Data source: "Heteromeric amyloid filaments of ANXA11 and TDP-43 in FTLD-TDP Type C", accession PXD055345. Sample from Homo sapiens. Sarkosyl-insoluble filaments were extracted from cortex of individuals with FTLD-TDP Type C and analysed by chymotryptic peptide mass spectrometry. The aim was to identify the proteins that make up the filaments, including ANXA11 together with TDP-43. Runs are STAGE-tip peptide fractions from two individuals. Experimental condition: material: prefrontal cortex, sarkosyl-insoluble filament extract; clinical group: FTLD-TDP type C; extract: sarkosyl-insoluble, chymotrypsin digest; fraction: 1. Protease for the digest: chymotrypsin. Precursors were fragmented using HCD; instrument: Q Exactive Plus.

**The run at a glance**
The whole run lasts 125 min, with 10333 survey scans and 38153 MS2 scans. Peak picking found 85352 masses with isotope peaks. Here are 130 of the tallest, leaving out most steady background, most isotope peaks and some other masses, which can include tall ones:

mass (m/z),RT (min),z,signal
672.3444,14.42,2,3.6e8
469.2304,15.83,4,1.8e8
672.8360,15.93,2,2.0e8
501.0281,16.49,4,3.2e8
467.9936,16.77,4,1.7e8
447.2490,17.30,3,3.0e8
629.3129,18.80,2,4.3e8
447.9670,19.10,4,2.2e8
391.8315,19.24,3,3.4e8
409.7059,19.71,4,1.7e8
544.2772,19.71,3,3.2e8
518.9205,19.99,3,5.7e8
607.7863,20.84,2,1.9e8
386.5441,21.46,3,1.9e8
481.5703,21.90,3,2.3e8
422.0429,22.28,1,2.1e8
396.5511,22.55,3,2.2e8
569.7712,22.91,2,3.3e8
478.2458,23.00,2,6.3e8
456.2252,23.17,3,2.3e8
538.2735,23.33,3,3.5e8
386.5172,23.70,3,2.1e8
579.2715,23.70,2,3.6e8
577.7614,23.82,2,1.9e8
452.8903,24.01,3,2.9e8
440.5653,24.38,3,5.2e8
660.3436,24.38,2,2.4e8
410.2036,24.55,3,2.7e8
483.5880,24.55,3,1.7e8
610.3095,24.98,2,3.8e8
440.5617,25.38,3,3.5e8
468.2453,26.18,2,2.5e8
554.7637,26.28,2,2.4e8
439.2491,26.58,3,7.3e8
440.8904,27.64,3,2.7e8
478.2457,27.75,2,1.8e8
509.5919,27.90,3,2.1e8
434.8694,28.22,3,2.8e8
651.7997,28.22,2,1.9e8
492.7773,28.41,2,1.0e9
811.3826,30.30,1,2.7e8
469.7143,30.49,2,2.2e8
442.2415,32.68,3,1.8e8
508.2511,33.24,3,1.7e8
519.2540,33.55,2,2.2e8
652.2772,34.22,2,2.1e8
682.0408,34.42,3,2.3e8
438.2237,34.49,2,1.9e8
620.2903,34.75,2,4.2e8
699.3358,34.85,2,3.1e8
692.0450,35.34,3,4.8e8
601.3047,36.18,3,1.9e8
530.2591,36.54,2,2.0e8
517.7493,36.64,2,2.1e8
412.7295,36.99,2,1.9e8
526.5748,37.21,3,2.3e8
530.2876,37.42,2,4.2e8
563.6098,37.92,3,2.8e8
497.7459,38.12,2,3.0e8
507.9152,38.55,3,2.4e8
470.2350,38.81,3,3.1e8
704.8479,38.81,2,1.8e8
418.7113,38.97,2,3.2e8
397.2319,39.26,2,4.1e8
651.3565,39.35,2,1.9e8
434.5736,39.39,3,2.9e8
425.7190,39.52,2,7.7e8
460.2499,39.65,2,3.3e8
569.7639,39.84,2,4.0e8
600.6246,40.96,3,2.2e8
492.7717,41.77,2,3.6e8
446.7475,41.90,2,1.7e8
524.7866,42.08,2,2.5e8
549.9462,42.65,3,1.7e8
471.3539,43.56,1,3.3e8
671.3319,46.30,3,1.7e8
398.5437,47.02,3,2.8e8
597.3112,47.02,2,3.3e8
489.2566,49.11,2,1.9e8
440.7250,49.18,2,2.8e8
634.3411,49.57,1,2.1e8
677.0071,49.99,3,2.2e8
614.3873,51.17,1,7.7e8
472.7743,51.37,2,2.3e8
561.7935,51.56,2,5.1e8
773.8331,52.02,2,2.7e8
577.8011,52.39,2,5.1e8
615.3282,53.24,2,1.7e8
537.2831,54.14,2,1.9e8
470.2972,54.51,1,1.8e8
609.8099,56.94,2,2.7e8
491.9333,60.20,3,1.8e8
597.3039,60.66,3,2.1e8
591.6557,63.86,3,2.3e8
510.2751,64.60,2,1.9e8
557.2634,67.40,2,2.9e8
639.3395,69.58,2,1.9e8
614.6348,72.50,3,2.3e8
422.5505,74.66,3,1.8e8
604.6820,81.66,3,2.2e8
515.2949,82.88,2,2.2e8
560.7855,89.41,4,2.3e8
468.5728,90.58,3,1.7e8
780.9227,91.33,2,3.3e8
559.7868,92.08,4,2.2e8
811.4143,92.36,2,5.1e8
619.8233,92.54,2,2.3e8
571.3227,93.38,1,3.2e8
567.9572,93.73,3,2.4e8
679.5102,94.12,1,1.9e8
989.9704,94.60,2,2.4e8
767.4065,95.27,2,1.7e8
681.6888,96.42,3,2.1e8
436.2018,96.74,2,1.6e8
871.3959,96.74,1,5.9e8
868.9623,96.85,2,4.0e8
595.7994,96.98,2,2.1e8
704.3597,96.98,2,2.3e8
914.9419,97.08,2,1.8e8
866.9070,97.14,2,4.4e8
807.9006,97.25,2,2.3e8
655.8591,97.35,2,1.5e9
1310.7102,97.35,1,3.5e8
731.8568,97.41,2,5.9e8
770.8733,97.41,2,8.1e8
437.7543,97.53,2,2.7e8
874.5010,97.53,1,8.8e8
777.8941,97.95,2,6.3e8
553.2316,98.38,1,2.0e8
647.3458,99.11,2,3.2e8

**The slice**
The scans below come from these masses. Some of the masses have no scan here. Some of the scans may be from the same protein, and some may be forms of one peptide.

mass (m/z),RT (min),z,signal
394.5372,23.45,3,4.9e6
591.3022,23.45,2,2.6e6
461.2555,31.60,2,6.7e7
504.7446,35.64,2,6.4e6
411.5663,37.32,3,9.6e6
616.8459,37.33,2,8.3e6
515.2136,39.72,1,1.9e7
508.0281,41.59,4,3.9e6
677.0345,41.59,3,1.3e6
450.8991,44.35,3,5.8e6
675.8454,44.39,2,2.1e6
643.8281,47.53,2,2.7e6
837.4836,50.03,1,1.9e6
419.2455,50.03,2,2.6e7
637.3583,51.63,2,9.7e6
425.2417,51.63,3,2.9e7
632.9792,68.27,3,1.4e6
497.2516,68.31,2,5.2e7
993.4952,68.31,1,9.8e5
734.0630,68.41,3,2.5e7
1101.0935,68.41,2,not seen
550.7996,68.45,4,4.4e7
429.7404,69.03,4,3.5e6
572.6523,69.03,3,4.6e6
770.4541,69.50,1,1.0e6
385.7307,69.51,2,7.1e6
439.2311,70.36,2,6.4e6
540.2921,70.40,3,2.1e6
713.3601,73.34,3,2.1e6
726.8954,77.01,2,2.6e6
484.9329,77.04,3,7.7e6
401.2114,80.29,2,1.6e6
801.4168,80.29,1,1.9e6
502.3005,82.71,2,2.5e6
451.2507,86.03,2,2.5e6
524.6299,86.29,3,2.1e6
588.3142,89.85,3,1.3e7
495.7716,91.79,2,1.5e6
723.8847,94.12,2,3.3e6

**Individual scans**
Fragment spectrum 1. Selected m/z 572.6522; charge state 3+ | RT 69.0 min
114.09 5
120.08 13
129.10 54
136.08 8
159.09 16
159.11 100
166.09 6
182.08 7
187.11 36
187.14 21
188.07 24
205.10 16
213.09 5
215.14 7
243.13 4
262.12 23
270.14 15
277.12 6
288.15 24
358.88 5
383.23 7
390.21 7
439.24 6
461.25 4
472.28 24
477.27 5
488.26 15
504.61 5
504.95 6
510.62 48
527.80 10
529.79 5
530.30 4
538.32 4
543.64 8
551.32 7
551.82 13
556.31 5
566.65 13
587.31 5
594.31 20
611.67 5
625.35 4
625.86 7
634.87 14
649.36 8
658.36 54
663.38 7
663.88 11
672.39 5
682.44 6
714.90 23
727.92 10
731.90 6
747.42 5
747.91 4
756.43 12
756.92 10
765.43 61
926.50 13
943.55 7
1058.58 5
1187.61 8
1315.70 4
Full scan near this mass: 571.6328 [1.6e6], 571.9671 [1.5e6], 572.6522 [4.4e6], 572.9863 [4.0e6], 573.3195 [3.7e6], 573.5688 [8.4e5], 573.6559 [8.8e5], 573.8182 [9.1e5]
Putative IDs:
1. SVTLKEDGVRGLAKGW (confidence 99%)
Assignments: y1 (205.10), y2 (262.12), y3 (390.21), y4 (461.25), y9 (943.55), y9++ (472.28), y10 (1058.58), y10++ (529.79), y11 (1187.61), y11++ (594.31), y12 (1315.70), y12++ (658.36), y13++ (714.90), y14++ (765.43), y14+++ (510.62), y15+++ (543.64), b2 (187.11), b3 (288.15), b13++ (663.88), b14++ (727.92), b15++ (756.43), y12-H2O++ (649.36), y14-NH3++ (756.92), b3-H2O (270.14), b4-H2O (383.23), b15-H2O++ (747.42), b15-NH3++ (747.91), a2 (159.11), p-H2O+++ (566.65), int TL-CO (187.14), int TL (215.14), Imm-W (159.09)

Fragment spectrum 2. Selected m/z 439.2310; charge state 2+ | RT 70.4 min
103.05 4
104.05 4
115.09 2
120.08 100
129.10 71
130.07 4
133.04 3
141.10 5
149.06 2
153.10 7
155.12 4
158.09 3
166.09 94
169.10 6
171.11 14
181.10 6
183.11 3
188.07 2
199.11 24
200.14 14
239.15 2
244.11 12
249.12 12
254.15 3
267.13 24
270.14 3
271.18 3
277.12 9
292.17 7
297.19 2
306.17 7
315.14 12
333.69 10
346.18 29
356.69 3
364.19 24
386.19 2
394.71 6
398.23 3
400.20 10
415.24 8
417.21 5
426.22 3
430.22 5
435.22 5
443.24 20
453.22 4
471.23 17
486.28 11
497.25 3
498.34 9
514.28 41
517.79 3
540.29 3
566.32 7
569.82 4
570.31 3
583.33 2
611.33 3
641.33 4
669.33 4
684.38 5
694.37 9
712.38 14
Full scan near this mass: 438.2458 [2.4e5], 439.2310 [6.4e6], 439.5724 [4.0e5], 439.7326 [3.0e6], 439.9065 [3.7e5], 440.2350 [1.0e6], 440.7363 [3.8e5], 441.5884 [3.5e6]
Putative IDs:
1. AKGWAPTF (confidence 99%)
Assignments: y1 (166.09), y2 (267.13), y3 (364.19), y4 (435.22), b2 (200.14), b4 (443.24), b5 (514.28), b6 (611.33), b6++ (306.17), b7 (712.38), b7++ (356.69), y2-H2O (249.12), y3-H2O (346.18), y4-H2O (417.21), y7-H2O++ (394.71), b2-NH3 (183.11), b3-H2O (239.15), b4-NH3 (426.22), b5-NH3 (497.25), b7-H2O (694.37), a4 (415.24), a5 (486.28), a6 (583.33), a7 (684.38), p-H2O++ (430.22), int AP-CO (141.10), int AP (169.10), int PT-CO (171.11), int PT-H2O (181.10), int PT (199.11), int GW (244.11), int APT (270.14), int GWA (315.14), Imm-F (120.08)

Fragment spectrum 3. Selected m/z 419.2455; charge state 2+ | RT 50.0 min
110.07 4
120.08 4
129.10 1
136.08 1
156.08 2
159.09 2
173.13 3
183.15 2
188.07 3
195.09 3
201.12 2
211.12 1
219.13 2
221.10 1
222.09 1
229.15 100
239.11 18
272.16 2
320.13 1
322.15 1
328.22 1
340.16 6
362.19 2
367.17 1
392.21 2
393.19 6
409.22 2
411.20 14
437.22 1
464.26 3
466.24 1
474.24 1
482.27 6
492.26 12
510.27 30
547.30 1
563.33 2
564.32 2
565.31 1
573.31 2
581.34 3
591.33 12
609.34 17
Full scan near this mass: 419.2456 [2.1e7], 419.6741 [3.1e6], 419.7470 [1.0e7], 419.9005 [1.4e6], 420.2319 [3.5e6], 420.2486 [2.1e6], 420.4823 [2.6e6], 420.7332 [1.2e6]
Putative IDs:
1. THTAVVPL (confidence 99%)
Assignments: y2 (229.15), y3 (328.22), b2 (239.11), b3 (340.16), b4 (411.20), b5 (510.27), b6 (609.34), b2-H2O (221.10), b3-H2O (322.15), b4-H2O (393.19), b5-H2O (492.26), b6-H2O (591.33), a2 (211.12), a5 (482.27), a6 (581.34), int TAV (272.16), int HTAV (409.22), Imm-H (110.07)

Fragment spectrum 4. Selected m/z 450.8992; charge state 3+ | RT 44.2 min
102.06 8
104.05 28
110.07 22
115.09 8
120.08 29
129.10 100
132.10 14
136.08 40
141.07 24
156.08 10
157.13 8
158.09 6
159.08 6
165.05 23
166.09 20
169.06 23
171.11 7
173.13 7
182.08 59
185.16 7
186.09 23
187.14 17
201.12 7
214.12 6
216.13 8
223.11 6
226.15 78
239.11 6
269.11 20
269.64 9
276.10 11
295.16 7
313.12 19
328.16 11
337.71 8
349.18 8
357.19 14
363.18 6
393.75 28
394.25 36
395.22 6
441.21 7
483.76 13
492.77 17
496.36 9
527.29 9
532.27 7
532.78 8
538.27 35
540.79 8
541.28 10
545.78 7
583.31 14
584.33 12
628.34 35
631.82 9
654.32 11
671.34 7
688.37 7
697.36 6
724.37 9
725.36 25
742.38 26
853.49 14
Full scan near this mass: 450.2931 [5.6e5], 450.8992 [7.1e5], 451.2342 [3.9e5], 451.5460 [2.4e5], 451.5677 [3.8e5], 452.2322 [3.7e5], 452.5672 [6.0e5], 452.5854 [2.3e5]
Putative IDs:
1. ANTLRDAAPKMY (confidence 99%)
Assignments: y1 (182.08), y2 (313.12), y3 (441.21), y4 (538.27), y4++ (269.64), y9++ (532.78), y10++ (583.31), b2 (186.09), b6 (671.34), b7 (742.38), y11-NH3++ (631.82), b2-NH3 (169.06), b6-NH3 (654.32), b7-H2O (724.37), b7-NH3 (725.36), b7-NH3++ (363.18), a2 (158.09), int PKM (357.19), Imm-M (104.05), Imm-Y (136.08)

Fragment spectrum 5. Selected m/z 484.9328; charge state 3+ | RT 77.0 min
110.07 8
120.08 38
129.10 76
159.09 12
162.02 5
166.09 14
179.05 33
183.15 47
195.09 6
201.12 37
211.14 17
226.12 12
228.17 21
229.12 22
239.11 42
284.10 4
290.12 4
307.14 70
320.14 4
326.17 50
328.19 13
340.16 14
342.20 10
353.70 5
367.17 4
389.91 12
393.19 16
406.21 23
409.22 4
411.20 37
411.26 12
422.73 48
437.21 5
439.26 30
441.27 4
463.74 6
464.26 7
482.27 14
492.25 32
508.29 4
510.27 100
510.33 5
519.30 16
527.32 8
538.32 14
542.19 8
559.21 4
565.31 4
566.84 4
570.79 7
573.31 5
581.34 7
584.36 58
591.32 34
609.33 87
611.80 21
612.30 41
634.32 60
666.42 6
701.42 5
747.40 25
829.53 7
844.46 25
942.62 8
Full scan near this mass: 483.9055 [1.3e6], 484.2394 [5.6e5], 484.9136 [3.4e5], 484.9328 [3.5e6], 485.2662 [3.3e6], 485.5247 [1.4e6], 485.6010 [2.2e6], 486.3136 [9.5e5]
Against scan 3, this peptide measures about 615.30 Da heavier. Shared peaks include that scan's b2, b3, b4, b5 and b6. Moved by the same mass: that scan's y2 to 844.46 (y7 here).
Putative IDs:
1. THTAVVPLDLVKC(cam) (confidence 99%)
Assignments: y1 (179.05), y2 (307.14), y3 (406.21), y4 (519.30), y5 (634.32), y6 (747.40), y7 (844.46), y7++ (422.73), b2 (239.11), b3 (340.16), b4 (411.20), b5 (510.27), b6 (609.33), b7++ (353.70), y2-NH3 (290.12), b4-H2O (393.19), b5-H2O (492.25), b6-H2O (591.32), a5 (482.27), a6 (581.34), int PL-CO (183.15), int LD-CO (201.12), int PL (211.14), int VK (228.17), int LD (229.12), int PLD (326.17), int DLV (328.19), int LDL (342.20), int HTAV (409.22), int PLDL (439.26), int LDLV (441.27), int PLDLV (538.32), int PLDLVK (666.42), Imm-H (110.07)

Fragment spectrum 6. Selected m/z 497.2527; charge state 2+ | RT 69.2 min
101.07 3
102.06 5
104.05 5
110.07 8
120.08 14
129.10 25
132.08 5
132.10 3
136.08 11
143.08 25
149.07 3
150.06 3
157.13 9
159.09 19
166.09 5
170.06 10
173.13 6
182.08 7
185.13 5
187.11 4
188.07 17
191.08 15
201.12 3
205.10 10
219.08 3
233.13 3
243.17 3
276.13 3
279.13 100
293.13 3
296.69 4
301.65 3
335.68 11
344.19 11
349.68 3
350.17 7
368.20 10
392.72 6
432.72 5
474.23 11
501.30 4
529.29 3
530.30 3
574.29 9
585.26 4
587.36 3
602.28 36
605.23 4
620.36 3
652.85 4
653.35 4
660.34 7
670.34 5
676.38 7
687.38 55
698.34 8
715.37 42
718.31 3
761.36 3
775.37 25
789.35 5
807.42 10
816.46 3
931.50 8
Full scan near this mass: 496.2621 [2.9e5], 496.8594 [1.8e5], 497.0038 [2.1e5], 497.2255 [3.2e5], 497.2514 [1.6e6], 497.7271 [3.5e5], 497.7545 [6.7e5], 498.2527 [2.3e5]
Putative IDs:
1. WMRQIPY (confidence 99%)
Assignments: y1 (182.08), y2 (279.13), y5 (676.38), y6 (807.42), b3 (474.23), b4 (602.28), b4++ (301.65), b5 (715.37), b4-NH3 (585.26), b4-NH3++ (293.13), b5-NH3 (698.34), b5-NH3++ (349.68), a4 (574.29), a5 (687.38), int MRQI (529.29), Imm-Q (101.07), Imm-M (104.05), Imm-Y (136.08), Imm-W (159.09)
Probable second peptide in the scan: SMDDRIAW [z=2] - y1 (205.10), b2 (219.08), y2 (276.13), b5 (605.23), y5 (660.34), b6 (718.31), y6 (775.37), b7 (789.35)

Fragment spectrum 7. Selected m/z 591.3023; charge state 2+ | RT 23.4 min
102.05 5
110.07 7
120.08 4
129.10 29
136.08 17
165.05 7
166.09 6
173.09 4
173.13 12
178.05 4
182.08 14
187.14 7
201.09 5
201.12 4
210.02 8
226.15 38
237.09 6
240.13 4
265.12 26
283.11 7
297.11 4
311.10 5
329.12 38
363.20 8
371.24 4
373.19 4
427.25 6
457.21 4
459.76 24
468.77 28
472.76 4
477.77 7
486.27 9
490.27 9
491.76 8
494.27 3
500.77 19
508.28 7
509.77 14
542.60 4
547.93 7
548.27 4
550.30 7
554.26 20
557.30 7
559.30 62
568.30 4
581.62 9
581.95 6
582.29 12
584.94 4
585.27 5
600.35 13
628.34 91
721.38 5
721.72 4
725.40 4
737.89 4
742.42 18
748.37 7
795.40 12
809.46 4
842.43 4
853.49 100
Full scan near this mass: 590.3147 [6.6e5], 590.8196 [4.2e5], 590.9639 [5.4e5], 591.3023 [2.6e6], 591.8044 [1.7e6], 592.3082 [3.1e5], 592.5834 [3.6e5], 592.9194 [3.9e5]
Putative IDs:
1. TLRDAAPKM(ox)Y (confidence 99%)
Assignments: y1 (182.08), y2 (329.12), y3 (457.21), y4 (554.26), b3 (371.24), b4 (486.27), b5 (557.30), b6 (628.34), b7 (725.40), b7++ (363.20), b8 (853.49), b8++ (427.25), b9++ (500.77), y2-CH4SO (265.12), y2-H2O (311.10), y4-CH4SO (490.27), b9-H2O++ (491.76), a2 (187.14), a6 (600.35), p-CH4SO++ (559.30), p-H2O++ (582.29), int PK (226.15), int AAP (240.13), int PKM(ox) (373.19), Imm-Y (136.08)

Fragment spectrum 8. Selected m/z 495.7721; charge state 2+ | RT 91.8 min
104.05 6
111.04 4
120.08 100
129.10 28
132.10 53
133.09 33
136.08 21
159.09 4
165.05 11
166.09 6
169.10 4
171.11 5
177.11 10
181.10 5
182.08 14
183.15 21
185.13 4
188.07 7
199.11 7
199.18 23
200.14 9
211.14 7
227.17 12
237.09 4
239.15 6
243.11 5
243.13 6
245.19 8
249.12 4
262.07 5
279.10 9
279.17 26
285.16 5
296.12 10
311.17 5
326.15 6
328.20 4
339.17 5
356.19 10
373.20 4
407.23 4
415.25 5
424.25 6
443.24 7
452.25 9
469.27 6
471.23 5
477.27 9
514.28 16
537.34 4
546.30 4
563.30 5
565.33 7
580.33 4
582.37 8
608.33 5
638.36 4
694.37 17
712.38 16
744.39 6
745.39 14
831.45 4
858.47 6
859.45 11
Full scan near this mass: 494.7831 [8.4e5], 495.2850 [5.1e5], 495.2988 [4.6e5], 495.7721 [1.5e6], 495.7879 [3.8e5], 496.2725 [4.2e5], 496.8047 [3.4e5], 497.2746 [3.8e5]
Relative to scan 2, this peptide measures about 113.08 Da heavier. Shared peaks include scan 2's b2, b4, b5 and b7. Moved by the same mass: scan 2's y1 to 279.17 (y2 here), y3 to 477.27 (y4 here).
Putative IDs:
1. AKGWAPTFL (confidence 98%)
Assignments: y1 (132.10), y2 (279.17), y4 (477.27), b2 (200.14), b4 (443.24), b5 (514.28), b7 (712.38), b8 (859.45), b3-H2O (239.15), b7-H2O (694.37), a4 (415.25), a8 (831.45), Imm-F (120.08), Imm-W (159.09)

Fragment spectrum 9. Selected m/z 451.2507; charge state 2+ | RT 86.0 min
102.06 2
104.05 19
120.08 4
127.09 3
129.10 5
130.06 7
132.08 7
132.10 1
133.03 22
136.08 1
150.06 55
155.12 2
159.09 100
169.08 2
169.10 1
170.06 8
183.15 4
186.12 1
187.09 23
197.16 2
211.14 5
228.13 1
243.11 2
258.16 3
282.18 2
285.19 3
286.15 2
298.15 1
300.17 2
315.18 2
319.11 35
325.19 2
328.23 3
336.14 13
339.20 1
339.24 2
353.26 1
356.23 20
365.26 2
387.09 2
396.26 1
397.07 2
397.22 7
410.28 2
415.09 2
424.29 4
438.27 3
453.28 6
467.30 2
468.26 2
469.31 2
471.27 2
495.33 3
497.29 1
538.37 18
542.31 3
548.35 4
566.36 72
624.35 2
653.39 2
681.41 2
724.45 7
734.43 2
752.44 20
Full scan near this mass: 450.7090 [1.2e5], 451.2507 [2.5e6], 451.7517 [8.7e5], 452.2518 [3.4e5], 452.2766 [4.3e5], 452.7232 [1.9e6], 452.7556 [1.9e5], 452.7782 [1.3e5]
Putative IDs:
1. KGVAPLWM (confidence 99%)
Assignments: y1 (150.06), y2 (336.14), b2 (186.12), b3 (285.19), b4 (356.23), b5 (453.28), b6 (566.36), b7 (752.44), b2-NH3 (169.10), b4-NH3 (339.20), b6-H2O (548.35), b7-H2O (734.43), a4 (328.23), a6 (538.37), a7 (724.45), int PL-CO (183.15), int PL (211.14), int GVA (228.13), int APL (282.18), int LW (300.17), int GVAP (325.19), int PLW (397.22), int APLW (468.26), Imm-M (104.05), Imm-W (159.09)

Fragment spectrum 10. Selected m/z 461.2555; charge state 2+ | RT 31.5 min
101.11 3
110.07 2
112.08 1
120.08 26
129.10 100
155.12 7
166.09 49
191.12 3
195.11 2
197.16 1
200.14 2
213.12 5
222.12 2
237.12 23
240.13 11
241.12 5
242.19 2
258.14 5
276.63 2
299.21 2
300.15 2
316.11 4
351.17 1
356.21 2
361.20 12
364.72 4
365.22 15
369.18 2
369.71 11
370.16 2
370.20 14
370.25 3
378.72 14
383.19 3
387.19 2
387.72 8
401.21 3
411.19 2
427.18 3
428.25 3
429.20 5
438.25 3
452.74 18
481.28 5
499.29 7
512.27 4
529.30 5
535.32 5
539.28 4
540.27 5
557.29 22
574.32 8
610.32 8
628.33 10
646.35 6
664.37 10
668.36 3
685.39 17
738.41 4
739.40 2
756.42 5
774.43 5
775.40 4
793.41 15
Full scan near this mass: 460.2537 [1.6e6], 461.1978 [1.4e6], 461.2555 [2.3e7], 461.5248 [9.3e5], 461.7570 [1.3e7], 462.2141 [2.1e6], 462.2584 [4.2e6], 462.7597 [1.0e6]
Putative IDs:
1. KEEGLKAF (confidence 99%)
Assignments: y1 (166.09), y2 (237.12), y3 (365.22), y5 (535.32), y6 (664.37), y7 (793.41), b2 (258.14), b3 (387.19), b5 (557.29), b6 (685.39), b7 (756.42), b7++ (378.72), y6-H2O (646.35), y7-H2O (775.40), b2-H2O (240.13), b2-NH3 (241.12), b3-H2O (369.18), b3-NH3 (370.16), b4-NH3 (427.18), b5-H2O (539.28), b5-NH3 (540.27), b6-NH3 (668.36), b7-H2O (738.41), b7-NH3 (739.40), b7-H2O++ (369.71), b7-NH3++ (370.20), a1 (101.11), a5 (529.30), p-NH3++ (452.74), int KA (200.14), int LK (242.19), int GLK (299.21), int EGL (300.15), int EEG (316.11), int GLKA (370.25), int EGLK (428.25), int EEGL (429.20), Imm-F (120.08)

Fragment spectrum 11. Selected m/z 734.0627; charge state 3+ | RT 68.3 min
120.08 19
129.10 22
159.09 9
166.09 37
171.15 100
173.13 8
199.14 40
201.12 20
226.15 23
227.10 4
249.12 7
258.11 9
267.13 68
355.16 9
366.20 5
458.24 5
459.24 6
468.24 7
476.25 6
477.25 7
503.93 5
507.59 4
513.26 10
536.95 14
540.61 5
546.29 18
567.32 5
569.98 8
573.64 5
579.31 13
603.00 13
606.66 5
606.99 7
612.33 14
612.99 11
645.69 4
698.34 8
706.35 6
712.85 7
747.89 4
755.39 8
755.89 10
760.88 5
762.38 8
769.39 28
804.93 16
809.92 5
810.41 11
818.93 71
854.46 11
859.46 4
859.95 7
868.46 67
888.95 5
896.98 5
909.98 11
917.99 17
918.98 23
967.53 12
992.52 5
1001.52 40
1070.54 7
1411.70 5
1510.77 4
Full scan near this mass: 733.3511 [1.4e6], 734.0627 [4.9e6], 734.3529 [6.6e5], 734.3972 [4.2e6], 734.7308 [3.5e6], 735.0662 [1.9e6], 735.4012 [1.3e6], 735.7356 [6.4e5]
Putative IDs:
1. VVPKPRSEC(cam)SKPEQLVVTF (confidence 90%)
Assignments: y1 (166.09), y2 (267.13), y3 (366.20), y15++ (888.95), y17++ (1001.52), b2 (199.14), b13++ (747.89), b15++ (868.46), b16++ (917.99), b17++ (967.53), y2-H2O (249.12), y17-H2O++ (992.52), b15-H2O++ (859.46), b15-NH3++ (859.95), a2 (171.15), int VT-CO (173.13), int VT (201.12), int PK (226.15), int PE (227.10), int EQ (258.11), int PEQ (355.16), int PEQL (468.24), int PEQLV (567.32), Imm-F (120.08)

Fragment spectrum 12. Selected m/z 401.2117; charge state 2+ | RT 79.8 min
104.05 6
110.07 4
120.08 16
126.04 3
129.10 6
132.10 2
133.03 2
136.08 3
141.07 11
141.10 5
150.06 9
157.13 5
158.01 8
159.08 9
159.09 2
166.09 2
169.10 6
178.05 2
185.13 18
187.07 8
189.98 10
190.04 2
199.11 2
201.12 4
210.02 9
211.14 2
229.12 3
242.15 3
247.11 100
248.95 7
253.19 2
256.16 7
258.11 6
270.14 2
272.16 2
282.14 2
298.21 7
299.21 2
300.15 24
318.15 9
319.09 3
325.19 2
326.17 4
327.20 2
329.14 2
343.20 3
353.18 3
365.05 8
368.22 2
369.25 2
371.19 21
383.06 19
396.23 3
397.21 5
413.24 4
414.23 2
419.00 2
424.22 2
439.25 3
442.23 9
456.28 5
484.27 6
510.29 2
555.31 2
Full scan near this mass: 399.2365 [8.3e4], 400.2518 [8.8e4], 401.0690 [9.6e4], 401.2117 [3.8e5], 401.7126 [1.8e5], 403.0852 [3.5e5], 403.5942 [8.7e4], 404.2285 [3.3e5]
Putative IDs:
1. ADIALAPM (confidence 99%)
Assignments: y1 (150.06), y2 (247.11), y3 (318.15), b2 (187.07), b3 (300.15), b4 (371.19), b5 (484.27), b6 (555.31), b3-H2O (282.14), b4-H2O (353.18), a2 (159.08), a3 (272.16), a4 (343.20), a5 (456.28), int AP-CO (141.10), int IA-CO (157.13), int AP (169.10), int IA (185.13), int DI-CO (201.12), int DI (229.12), int ALA (256.16), int IAL (298.21), int IALA (369.25), int DIAL (413.24), Imm-M (104.05)

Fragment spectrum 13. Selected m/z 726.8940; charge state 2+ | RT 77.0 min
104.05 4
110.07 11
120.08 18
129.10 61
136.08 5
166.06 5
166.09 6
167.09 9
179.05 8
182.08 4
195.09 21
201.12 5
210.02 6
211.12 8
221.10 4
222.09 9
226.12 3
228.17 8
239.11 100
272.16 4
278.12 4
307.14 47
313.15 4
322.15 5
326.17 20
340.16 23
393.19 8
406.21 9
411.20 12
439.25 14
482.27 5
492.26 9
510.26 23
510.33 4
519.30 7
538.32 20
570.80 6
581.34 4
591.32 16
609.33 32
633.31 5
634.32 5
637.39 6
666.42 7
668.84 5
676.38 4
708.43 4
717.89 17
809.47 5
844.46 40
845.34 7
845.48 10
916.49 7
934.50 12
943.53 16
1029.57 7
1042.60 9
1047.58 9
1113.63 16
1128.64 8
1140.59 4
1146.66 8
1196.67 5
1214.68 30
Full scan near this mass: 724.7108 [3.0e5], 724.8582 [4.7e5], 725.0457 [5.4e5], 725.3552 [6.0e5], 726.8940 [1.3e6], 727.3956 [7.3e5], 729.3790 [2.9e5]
The same neutral mass as scan 5, at another charge and at about the same time. Shared peaks include that scan's b5, b6, y1, y2, y3, y4, y5 and y7.
Putative IDs:
1. THTAVVPLDLVKC(cam) (confidence 99%)
Assignments: y1 (179.05), y2 (307.14), y3 (406.21), y4 (519.30), y5 (634.32), y7 (844.46), y8 (943.53), y9 (1042.60), y10 (1113.63), y11 (1214.68), y12++ (676.38), b2 (239.11), b3 (340.16), b4 (411.20), b5 (510.26), b6 (609.33), b9 (934.50), b10 (1047.58), b11 (1146.66), y11-H2O (1196.67), b2-H2O (221.10), b3-H2O (322.15), b4-H2O (393.19), b5-H2O (492.26), b6-H2O (591.32), b9-H2O (916.49), b10-H2O (1029.57), b11-H2O (1128.64), a2 (211.12), a5 (482.27), a6 (581.34), p-H2O++ (717.89), int VK (228.17), int TAV (272.16), int PLD (326.17), int PLDL (439.25), int PLDLV (538.32), int PLDLVK (666.42), Imm-H (110.07)

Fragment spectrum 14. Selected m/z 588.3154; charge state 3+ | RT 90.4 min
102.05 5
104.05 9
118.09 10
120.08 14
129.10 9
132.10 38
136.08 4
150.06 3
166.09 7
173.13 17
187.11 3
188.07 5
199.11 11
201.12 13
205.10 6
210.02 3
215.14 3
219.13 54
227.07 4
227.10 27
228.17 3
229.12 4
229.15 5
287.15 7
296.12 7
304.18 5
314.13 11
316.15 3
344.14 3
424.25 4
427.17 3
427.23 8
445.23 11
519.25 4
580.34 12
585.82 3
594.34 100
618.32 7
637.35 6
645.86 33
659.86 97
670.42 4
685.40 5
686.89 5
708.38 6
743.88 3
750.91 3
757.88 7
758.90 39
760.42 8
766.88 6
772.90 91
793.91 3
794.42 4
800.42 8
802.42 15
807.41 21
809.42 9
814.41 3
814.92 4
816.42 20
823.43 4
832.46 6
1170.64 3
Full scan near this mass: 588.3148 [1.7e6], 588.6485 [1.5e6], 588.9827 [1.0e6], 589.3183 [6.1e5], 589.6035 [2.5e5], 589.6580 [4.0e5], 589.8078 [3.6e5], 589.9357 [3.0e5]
Putative IDs:
1. FRLPRPPPPEMPESL (confidence 99%)
Assignments: y1 (132.10), y2 (219.13), y4 (445.23), b2 (304.18), b5 (670.42), b10++ (594.34), b11++ (659.86), b12++ (708.38), b13++ (772.90), b14++ (816.42), y2-H2O (201.12), b2-NH3 (287.15), b7-NH3++ (424.25), b10-NH3 (1170.64), b10-NH3++ (585.82), b14-H2O++ (807.41), int PE-CO (199.11), int PE (227.10), int PES-H2O (296.12), int PES (314.13), Imm-E (102.05), Imm-M (104.05), Imm-F (120.08)

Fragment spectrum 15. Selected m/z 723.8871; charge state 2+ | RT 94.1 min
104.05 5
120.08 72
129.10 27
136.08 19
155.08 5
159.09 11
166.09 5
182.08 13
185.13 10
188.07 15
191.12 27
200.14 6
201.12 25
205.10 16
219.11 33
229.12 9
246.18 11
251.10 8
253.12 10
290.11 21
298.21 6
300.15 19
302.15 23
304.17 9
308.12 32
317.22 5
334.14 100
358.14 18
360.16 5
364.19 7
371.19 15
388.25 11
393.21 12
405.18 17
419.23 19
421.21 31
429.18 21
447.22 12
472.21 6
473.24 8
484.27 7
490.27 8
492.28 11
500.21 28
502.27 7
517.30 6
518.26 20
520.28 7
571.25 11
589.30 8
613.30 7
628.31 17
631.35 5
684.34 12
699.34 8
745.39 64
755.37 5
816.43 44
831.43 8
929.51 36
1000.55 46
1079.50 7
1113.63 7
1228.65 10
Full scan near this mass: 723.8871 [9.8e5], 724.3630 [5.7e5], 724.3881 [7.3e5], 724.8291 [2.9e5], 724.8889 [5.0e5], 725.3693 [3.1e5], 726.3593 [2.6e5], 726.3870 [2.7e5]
Putative IDs:
1. FADIALAPMEAAKV (confidence 99%)
Assignments: y2 (246.18), y3 (317.22), y4 (388.25), y5 (517.30), y7 (745.39), y8 (816.43), y9 (929.51), y10 (1000.55), y11 (1113.63), y12 (1228.65), b2 (219.11), b3 (334.14), b4 (447.22), b5 (518.26), b6 (631.35), a2 (191.12), a4 (419.23), a5 (490.27), int IA (185.13), int AK (200.14), int DI-CO (201.12), int DI (229.12), int IAL (298.21), int ADI (300.15), int PME (358.14), int ADIA (371.19), int APME (429.18), int PMEAA (500.21), int PMEAAK (628.31), Imm-M (104.05), Imm-F (120.08)

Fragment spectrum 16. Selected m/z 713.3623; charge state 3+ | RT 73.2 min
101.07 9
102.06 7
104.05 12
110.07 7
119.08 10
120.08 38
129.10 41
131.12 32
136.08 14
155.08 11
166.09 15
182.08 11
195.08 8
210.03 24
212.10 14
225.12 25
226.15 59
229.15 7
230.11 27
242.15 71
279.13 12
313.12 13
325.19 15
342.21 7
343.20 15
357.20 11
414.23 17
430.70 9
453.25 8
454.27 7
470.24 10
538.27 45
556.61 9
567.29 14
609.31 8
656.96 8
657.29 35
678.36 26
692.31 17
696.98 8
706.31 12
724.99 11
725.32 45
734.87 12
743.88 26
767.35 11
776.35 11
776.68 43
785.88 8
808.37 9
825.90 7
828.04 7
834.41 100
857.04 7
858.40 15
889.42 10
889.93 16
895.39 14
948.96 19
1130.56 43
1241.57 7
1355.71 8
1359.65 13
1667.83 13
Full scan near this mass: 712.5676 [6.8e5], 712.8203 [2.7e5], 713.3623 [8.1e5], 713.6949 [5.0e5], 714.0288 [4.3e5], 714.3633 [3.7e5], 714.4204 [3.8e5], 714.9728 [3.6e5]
Against scan 4, this peptide measures about 787.39 Da heavier. The peaks in common include scan 4's y1, y2 and y4.
Putative IDs:
1. IQTQPGYANTLRDAAPKMY (confidence 90%)
Assignments: y1 (182.08), y2 (313.12), y4 (538.27), y5 (609.31), y14++ (785.88), y15 (1667.83), y15++ (834.41), y17++ (948.96), b2 (242.15), b3 (343.20), y15-NH3++ (825.90), y16-NH3++ (889.93), b2-NH3 (225.12), b3-H2O (325.19), b4-H2O (453.25), int PKM (357.20), Imm-Q (101.07), Imm-M (104.05), Imm-Y (136.08)

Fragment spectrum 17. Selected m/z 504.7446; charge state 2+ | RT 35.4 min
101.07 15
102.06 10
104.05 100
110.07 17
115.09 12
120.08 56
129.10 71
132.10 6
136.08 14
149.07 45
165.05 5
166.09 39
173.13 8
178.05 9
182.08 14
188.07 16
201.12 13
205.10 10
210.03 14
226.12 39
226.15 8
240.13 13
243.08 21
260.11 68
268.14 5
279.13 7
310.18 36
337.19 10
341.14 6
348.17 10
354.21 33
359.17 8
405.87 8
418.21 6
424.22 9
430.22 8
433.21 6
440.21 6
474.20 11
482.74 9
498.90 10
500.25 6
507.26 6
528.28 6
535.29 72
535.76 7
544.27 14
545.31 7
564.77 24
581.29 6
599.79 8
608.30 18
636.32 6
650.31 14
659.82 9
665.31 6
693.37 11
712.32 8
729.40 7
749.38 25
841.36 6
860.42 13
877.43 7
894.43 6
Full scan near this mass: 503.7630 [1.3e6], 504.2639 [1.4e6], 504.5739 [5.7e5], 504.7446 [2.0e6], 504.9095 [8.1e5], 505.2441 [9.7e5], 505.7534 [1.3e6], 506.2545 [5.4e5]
Putative IDs:
1. MQVDPQKY (confidence 99%)
Assignments: y1 (182.08), y2 (310.18), y4 (535.29), y5 (650.31), y6 (749.38), b2 (260.11), b3 (359.17), b4 (474.20), y7-NH3 (860.42), y7-H2O++ (430.22), b2-NH3 (243.08), int DPQ (341.14), int PQK (354.21), int QVDP (440.21), Imm-Q (101.07), Imm-M (104.05), Imm-Y (136.08)

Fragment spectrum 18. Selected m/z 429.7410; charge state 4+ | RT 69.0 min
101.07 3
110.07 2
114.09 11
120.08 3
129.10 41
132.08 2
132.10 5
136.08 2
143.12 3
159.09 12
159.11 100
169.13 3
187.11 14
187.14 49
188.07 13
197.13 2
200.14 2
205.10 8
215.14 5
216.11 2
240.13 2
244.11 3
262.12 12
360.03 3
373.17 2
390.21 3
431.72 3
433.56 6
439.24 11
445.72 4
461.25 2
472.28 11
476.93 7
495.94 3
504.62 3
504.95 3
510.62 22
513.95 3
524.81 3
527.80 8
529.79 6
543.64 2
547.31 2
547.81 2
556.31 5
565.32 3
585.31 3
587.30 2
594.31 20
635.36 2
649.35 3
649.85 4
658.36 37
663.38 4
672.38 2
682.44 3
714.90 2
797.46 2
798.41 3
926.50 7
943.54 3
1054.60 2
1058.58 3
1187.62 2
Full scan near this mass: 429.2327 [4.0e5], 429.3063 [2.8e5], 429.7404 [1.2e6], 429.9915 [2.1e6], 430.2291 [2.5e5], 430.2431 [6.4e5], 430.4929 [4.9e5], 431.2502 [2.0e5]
Same neutral mass as scan 1, at another charge and at about the same time. Shared peaks include that scan's y10, y10++, y11, y11++, y12++, y13++, y14+++ and y15+++.
Putative IDs:
1. SVTLKEDGVRGLAKGW (confidence 99%)
Assignments: y1 (205.10), y2 (262.12), y3 (390.21), y4 (461.25), y9 (943.54), y9++ (472.28), y10 (1058.58), y10++ (529.79), y11 (1187.62), y11++ (594.31), y12++ (658.36), y12+++ (439.24), y13++ (714.90), y13+++ (476.93), y14+++ (510.62), y15+++ (543.64), b2 (187.11), b15+++ (504.62), y2-H2O (244.11), y11-H2O++ (585.31), y12-H2O++ (649.35), y12-NH3++ (649.85), a2 (159.11), int TL-CO (187.14), int TL-H2O (197.13), int AK (200.14), int TL (215.14), int KED (373.17), Imm-W (159.09), b15+++ 13C (504.95)

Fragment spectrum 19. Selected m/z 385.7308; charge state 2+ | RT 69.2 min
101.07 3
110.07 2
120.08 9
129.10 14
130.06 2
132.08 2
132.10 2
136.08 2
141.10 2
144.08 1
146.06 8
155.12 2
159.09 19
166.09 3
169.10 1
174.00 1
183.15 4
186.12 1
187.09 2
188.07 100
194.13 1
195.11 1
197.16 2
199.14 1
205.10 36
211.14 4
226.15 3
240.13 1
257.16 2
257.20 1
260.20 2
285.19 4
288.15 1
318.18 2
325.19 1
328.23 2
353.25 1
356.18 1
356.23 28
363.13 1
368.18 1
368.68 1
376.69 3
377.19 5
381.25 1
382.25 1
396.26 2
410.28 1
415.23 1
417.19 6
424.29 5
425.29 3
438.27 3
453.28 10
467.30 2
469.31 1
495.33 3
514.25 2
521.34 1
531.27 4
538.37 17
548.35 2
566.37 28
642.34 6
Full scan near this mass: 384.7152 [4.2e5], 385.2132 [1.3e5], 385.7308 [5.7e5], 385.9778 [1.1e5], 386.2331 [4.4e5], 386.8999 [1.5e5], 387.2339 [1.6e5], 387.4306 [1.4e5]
Compared with scan 9, this peptide measures about 131.04 Da lighter. Shared peaks include that scan's b2, b3, b4, b5 and b6. Shifted by that mass: scan 9's y2 to 205.10 (y1 here).
Putative IDs:
1. KGVAPLW (confidence 99%)
Assignments: y1 (205.10), y2 (318.18), y3 (415.23), b2 (186.12), b3 (285.19), b4 (356.23), b5 (453.28), b6 (566.37), y1-H2O (187.09), b2-NH3 (169.10), b6-H2O (548.35), a3 (257.20), a4 (328.23), a5 (425.29), a6 (538.37), int GVAP (325.19), int VAPL (381.25), Imm-W (159.09)

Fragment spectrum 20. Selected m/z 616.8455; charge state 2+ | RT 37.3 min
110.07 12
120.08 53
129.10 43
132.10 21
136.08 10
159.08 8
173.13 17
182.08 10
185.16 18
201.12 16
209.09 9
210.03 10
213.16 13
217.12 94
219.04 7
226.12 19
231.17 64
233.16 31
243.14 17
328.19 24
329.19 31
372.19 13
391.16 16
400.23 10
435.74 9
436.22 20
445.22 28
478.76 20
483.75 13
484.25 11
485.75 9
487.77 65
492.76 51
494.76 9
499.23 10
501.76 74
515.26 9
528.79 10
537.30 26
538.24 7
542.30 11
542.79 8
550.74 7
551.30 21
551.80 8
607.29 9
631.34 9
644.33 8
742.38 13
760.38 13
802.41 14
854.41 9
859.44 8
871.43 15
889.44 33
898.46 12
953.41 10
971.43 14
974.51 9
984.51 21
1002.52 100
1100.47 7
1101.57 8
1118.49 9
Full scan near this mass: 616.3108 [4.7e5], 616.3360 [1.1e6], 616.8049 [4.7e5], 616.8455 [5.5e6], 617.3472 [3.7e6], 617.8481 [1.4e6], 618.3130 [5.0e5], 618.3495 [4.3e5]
Putative IDs:
1. NKEKGSSASLVL (confidence 99%)
Assignments: y1 (132.10), y2 (231.17), b2 (243.14), b3 (372.19), b6 (644.33), b8 (802.41), b9 (889.44), b9++ (445.22), b10 (1002.52), b10++ (501.76), y2-H2O (213.16), b2-NH3 (226.12), b9-H2O (871.43), b9-H2O++ (436.22), b10-H2O (984.51), b10-H2O++ (492.76), b11-NH3++ (542.79), int SA (159.08), int SL-CO (173.13), int SL (201.12)

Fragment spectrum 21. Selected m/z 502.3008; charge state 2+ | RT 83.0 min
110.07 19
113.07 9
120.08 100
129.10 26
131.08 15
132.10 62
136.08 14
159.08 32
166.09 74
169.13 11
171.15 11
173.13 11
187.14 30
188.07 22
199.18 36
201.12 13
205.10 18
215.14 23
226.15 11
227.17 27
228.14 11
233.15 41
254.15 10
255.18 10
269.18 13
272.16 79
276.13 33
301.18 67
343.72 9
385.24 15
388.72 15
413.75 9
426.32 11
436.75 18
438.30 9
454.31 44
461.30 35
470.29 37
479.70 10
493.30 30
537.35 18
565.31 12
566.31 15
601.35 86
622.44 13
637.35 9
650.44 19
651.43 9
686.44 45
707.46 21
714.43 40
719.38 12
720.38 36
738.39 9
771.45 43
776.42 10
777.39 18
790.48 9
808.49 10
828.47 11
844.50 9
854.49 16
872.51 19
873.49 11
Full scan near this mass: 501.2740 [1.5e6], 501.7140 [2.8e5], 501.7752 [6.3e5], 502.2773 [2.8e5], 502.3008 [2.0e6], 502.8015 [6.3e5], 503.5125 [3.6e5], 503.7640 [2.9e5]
Putative IDs:
1. ARIIM(ox)IGTL (confidence 99%)
Assignments: y1 (132.10), y2 (233.15), b2 (228.14), b4 (454.31), b5 (601.35), b5++ (301.18), b6 (714.43), b7 (771.45), b8 (872.51), b8++ (436.75), y2-H2O (215.14), y3-H2O (272.16), y4-H2O (385.24), b6-CH4SO (650.44), b7-CH4SO (707.46), b8-H2O (854.49), a4 (426.32), a6 (686.44), a8 (844.50), p-H2O++ (493.30)

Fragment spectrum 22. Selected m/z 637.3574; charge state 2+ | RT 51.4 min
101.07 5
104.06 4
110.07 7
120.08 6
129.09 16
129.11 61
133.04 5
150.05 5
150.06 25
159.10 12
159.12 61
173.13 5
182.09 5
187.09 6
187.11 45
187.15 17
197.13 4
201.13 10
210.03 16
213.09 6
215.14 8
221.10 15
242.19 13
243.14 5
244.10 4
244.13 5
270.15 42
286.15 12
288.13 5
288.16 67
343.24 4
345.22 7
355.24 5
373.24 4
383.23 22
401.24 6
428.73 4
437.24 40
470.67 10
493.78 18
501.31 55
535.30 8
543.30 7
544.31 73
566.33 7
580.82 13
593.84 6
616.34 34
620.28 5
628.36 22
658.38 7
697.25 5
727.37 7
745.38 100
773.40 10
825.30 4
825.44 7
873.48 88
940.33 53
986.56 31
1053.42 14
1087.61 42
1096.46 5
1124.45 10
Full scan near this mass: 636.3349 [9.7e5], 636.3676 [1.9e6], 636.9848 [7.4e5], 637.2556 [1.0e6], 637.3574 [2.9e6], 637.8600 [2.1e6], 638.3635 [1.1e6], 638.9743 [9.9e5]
Against scan 1, the neutral mass is about 442.23 Da lighter. Moved by the same mass, divided by the ion's charge: that scan's y9 to 501.31 (y5 here), y10 to 616.34 (y6 here), y11 to 745.38 (y7 here), y12 to 873.48 (y8 here), y12++ to 437.24 (y8++ here).
Putative IDs:
1. SVTLKEDGVRGL (confidence 99%)
Assignments: y3 (345.22), y5 (501.31), y6 (616.34), y7 (745.38), y8 (873.48), y8++ (437.24), y9 (986.56), y9++ (493.78), y10 (1087.61), y10++ (544.31), y11++ (593.84), b4 (401.24), b6 (658.38), b7 (773.40), b10++ (543.30), y7-H2O (727.37), y8-NH3++ (428.73), y10-H2O++ (535.30), b4-H2O (383.23), a4 (373.24), p-H2O++ (628.36)

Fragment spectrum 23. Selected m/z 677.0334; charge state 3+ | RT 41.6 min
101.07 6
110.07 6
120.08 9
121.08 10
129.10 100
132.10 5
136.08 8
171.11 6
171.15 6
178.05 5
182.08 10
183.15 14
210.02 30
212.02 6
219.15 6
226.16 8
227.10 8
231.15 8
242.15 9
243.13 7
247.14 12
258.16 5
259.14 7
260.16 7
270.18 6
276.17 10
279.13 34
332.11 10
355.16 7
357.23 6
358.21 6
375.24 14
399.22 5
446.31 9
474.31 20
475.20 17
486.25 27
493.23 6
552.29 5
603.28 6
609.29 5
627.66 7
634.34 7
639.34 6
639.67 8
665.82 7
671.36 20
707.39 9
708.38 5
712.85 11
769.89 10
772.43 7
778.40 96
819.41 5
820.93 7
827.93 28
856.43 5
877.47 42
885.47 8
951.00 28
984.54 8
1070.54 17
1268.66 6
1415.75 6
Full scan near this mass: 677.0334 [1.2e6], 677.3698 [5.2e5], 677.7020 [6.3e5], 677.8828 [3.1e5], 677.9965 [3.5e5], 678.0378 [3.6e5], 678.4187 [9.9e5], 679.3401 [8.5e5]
Putative IDs:
1. KFVVPKPRSEC(cam)SKPEQL (confidence 99%)
Assignments: y1 (132.10), y2 (260.16), y4 (486.25), y11++ (665.82), y13++ (778.40), y14++ (827.93), y14+++ (552.29), y15++ (877.47), y16++ (951.00), y16+++ (634.34), b2 (276.17), b3 (375.24), b4 (474.31), b12 (1415.75), b12++ (708.38), b13++ (772.43), b15++ (885.47), y2-H2O (242.15), y2-NH3 (243.13), y13-NH3++ (769.89), y14-NH3++ (819.41), b2-H2O (258.16), b2-NH3 (259.14), b3-H2O (357.23), b3-NH3 (358.21), a4 (446.31), p-NH3+++ (671.36), int FV-CO (219.15), int PK (226.16), int PE (227.10), int FV (247.14), int PEQ (355.16), Imm-Q (101.07), Imm-F (120.08)

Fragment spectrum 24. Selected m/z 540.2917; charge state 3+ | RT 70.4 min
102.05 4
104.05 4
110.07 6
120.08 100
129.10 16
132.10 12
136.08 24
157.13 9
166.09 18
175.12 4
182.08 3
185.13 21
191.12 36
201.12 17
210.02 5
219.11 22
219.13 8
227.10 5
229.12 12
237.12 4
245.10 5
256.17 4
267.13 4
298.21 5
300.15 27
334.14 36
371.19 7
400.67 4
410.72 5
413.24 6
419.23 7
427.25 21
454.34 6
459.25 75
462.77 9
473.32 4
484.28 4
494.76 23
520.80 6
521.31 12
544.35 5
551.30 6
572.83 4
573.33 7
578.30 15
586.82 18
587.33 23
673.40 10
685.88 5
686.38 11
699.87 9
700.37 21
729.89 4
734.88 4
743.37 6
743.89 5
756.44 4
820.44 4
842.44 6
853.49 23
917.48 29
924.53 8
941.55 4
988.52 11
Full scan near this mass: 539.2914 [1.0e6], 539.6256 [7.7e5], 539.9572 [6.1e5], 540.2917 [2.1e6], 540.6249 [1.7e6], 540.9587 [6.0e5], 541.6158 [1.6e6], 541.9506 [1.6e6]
Compared with scan 15, the neutral mass is about 172.09 Da heavier. The peaks in common include scan 15's b2 and b3. Moved by the same mass: scan 15's y7 to 917.48 (y8 here), y8 to 988.52 (y9 here).
Putative IDs:
1. FADIALAPM(ox)EAAKVR (confidence 99%)
Assignments: y1 (175.12), y4 (473.32), y5 (544.35), y6 (673.40), y7 (820.44), y7++ (410.72), y8 (917.48), y8++ (459.25), y9 (988.52), y9++ (494.76), y10++ (551.30), y11++ (586.82), b2 (219.11), b3 (334.14), y8-CH4SO (853.49), y8-CH4SO++ (427.25), y9-CH4SO (924.53), y9-CH4SO++ (462.77), a2 (191.12), int IA-CO (157.13), int IA (185.13), int DI-CO (201.12), int DI (229.12), int PM(ox) (245.10), int ALA (256.17), int IAL (298.21), int ADI (300.15), int ADIA (371.19), int DIAL (413.24), Imm-E (102.05), Imm-M (104.05), Imm-F (120.08), y11++ 13C (587.33)

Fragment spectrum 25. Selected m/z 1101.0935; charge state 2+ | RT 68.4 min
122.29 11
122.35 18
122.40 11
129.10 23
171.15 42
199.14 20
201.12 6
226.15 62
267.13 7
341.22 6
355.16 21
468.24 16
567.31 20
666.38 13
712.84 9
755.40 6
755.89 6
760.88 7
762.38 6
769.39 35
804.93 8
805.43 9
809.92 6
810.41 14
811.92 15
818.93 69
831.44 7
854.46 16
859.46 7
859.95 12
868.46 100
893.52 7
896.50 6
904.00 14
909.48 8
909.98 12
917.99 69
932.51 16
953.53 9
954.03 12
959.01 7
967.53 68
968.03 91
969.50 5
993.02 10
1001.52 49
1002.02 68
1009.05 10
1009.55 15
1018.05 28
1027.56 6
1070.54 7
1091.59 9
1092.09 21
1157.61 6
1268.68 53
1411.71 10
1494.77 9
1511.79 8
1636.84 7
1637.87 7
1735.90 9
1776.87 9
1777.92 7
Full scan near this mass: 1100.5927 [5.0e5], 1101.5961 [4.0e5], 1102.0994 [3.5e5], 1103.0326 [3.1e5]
Putative IDs:
1. VVPKPRSEC(cam)SKPEQLVVTF as its M+1 isotope (confidence 99%)
Assignments: y2 (267.13), y8 (932.51), y17++ (1001.52), b2 (199.14), b8 (893.52), b11 (1268.68), b13 (1494.77), b14++ (811.92), b15 (1735.90), b15++ (868.46), b16++ (917.99), b17++ (967.53), b18++ (1018.05), y17-NH3++ (993.02), b15-H2O++ (859.46), b15-NH3++ (859.95), b16-NH3++ (909.48), b17-NH3++ (959.01), b18-H2O++ (1009.05), b18-NH3++ (1009.55), a2 (171.15), p-H2O++ (1091.59), int VT (201.12), int PK (226.15), int QLV (341.22), int PEQ (355.16), int PEQL (468.24), int PEQLV (567.31), int PEQLVV (666.38), b16-NH3++ 13C (909.98), b17++ 13C (968.03), y17++ 13C (1002.02), p-H2O++ 13C (1092.09)

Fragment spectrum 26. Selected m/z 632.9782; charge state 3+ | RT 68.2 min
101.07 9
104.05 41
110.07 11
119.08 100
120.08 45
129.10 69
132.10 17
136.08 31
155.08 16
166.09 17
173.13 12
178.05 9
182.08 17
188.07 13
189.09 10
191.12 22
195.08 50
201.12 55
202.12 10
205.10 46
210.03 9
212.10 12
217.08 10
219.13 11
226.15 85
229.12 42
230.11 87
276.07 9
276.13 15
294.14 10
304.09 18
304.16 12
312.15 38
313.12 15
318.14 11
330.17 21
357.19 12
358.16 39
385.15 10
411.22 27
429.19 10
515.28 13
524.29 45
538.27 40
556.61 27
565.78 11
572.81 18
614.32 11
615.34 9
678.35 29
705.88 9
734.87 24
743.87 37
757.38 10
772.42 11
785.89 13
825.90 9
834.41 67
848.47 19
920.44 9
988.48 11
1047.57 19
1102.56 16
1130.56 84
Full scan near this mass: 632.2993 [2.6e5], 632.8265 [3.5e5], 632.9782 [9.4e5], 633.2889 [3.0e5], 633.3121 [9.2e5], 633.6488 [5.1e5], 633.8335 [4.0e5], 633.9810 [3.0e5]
Compared with scan 16, the neutral mass is about 241.15 Da lighter. Shared peaks include that scan's y1, y2, y4, y14++ and y15++.
Putative IDs:
1. TQPGYANTLRDAAPKMY (confidence 90%)
Assignments: y1 (182.08), y2 (313.12), y4 (538.27), y13++ (757.38), y14++ (785.89), y15++ (834.41), y15+++ (556.61), b2 (230.11), b10 (1102.56), y15-NH3++ (825.90), b2-H2O (212.10), a2 (202.12), int PGY (318.14), int PKM (357.19), Imm-Q (101.07), Imm-M (104.05), Imm-Y (136.08)

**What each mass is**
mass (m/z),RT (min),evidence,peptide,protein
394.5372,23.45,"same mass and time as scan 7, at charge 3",TLRDAAPKM(ox)Y,SLC25A3
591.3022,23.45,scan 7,TLRDAAPKM(ox)Y,SLC25A3
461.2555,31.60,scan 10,KEEGLKAF,SLC25A3
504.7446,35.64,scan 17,MQVDPQKY,SLC25A3
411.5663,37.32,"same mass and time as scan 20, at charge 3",NKEKGSSASLVL,SLC25A3
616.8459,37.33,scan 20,NKEKGSSASLVL,SLC25A3
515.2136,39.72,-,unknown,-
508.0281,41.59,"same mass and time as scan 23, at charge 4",KFVVPKPRSEC(cam)SKPEQL,SLC25A3
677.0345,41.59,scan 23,KFVVPKPRSEC(cam)SKPEQL,SLC25A3
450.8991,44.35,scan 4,ANTLRDAAPKMY,SLC25A3
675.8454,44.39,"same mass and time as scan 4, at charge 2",ANTLRDAAPKMY,SLC25A3
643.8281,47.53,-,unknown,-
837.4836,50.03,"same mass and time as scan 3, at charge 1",THTAVVPL,a variant or close relative of SLC25A3
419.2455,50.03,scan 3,THTAVVPL,a variant or close relative of SLC25A3
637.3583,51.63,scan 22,SVTLKEDGVRGL,SLC25A3
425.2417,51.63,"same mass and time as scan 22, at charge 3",SVTLKEDGVRGL,SLC25A3
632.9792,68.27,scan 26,TQPGYANTLRDAAPKMY,SLC25A3
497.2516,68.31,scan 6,WMRQIPY,SLC25A3
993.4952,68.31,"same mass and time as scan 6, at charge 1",WMRQIPY,SLC25A3
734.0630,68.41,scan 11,VVPKPRSEC(cam)SKPEQLVVTF,SLC25A3
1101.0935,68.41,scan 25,VVPKPRSEC(cam)SKPEQLVVTF as its M+1 isotope,SLC25A3
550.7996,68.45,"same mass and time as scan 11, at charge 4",VVPKPRSEC(cam)SKPEQLVVTF,SLC25A3
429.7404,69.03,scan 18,SVTLKEDGVRGLAKGW,SLC25A3
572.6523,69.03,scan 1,SVTLKEDGVRGLAKGW,SLC25A3
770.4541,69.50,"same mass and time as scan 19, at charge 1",KGVAPLW,SLC25A3
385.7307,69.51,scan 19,KGVAPLW,SLC25A3
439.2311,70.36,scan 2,AKGWAPTF,SLC25A3
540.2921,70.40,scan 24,FADIALAPM(ox)EAAKVR,SLC25A3
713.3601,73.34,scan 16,IQTQPGYANTLRDAAPKMY,SLC25A3
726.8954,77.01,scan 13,THTAVVPLDLVKC(cam),a variant or close relative of SLC25A3
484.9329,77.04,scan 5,THTAVVPLDLVKC(cam),a variant or close relative of SLC25A3
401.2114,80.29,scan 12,ADIALAPM,SLC25A3
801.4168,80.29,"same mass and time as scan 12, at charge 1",ADIALAPM,SLC25A3
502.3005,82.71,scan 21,ARIIM(ox)IGTL,SLC25A3
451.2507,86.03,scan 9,KGVAPLWM,SLC25A3
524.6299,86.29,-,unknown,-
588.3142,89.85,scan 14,FRLPRPPPPEMPESL,SLC25A3
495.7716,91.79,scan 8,AKGWAPTFL,SLC25A3
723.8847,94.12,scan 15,FADIALAPMEAAKV,SLC25A3

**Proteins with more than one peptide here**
- Scans 1, 2, 3, 4, 5, 6, 7, 8, 9, 10, 11, 12, 13, 14, 15, 16, 17, 18, 19, 20, 21, 22, 23, 24, 25 and 26: 23 peptides of Solute carrier family 25 member 3 (SLC25A3, Q00325) or of its close relatives.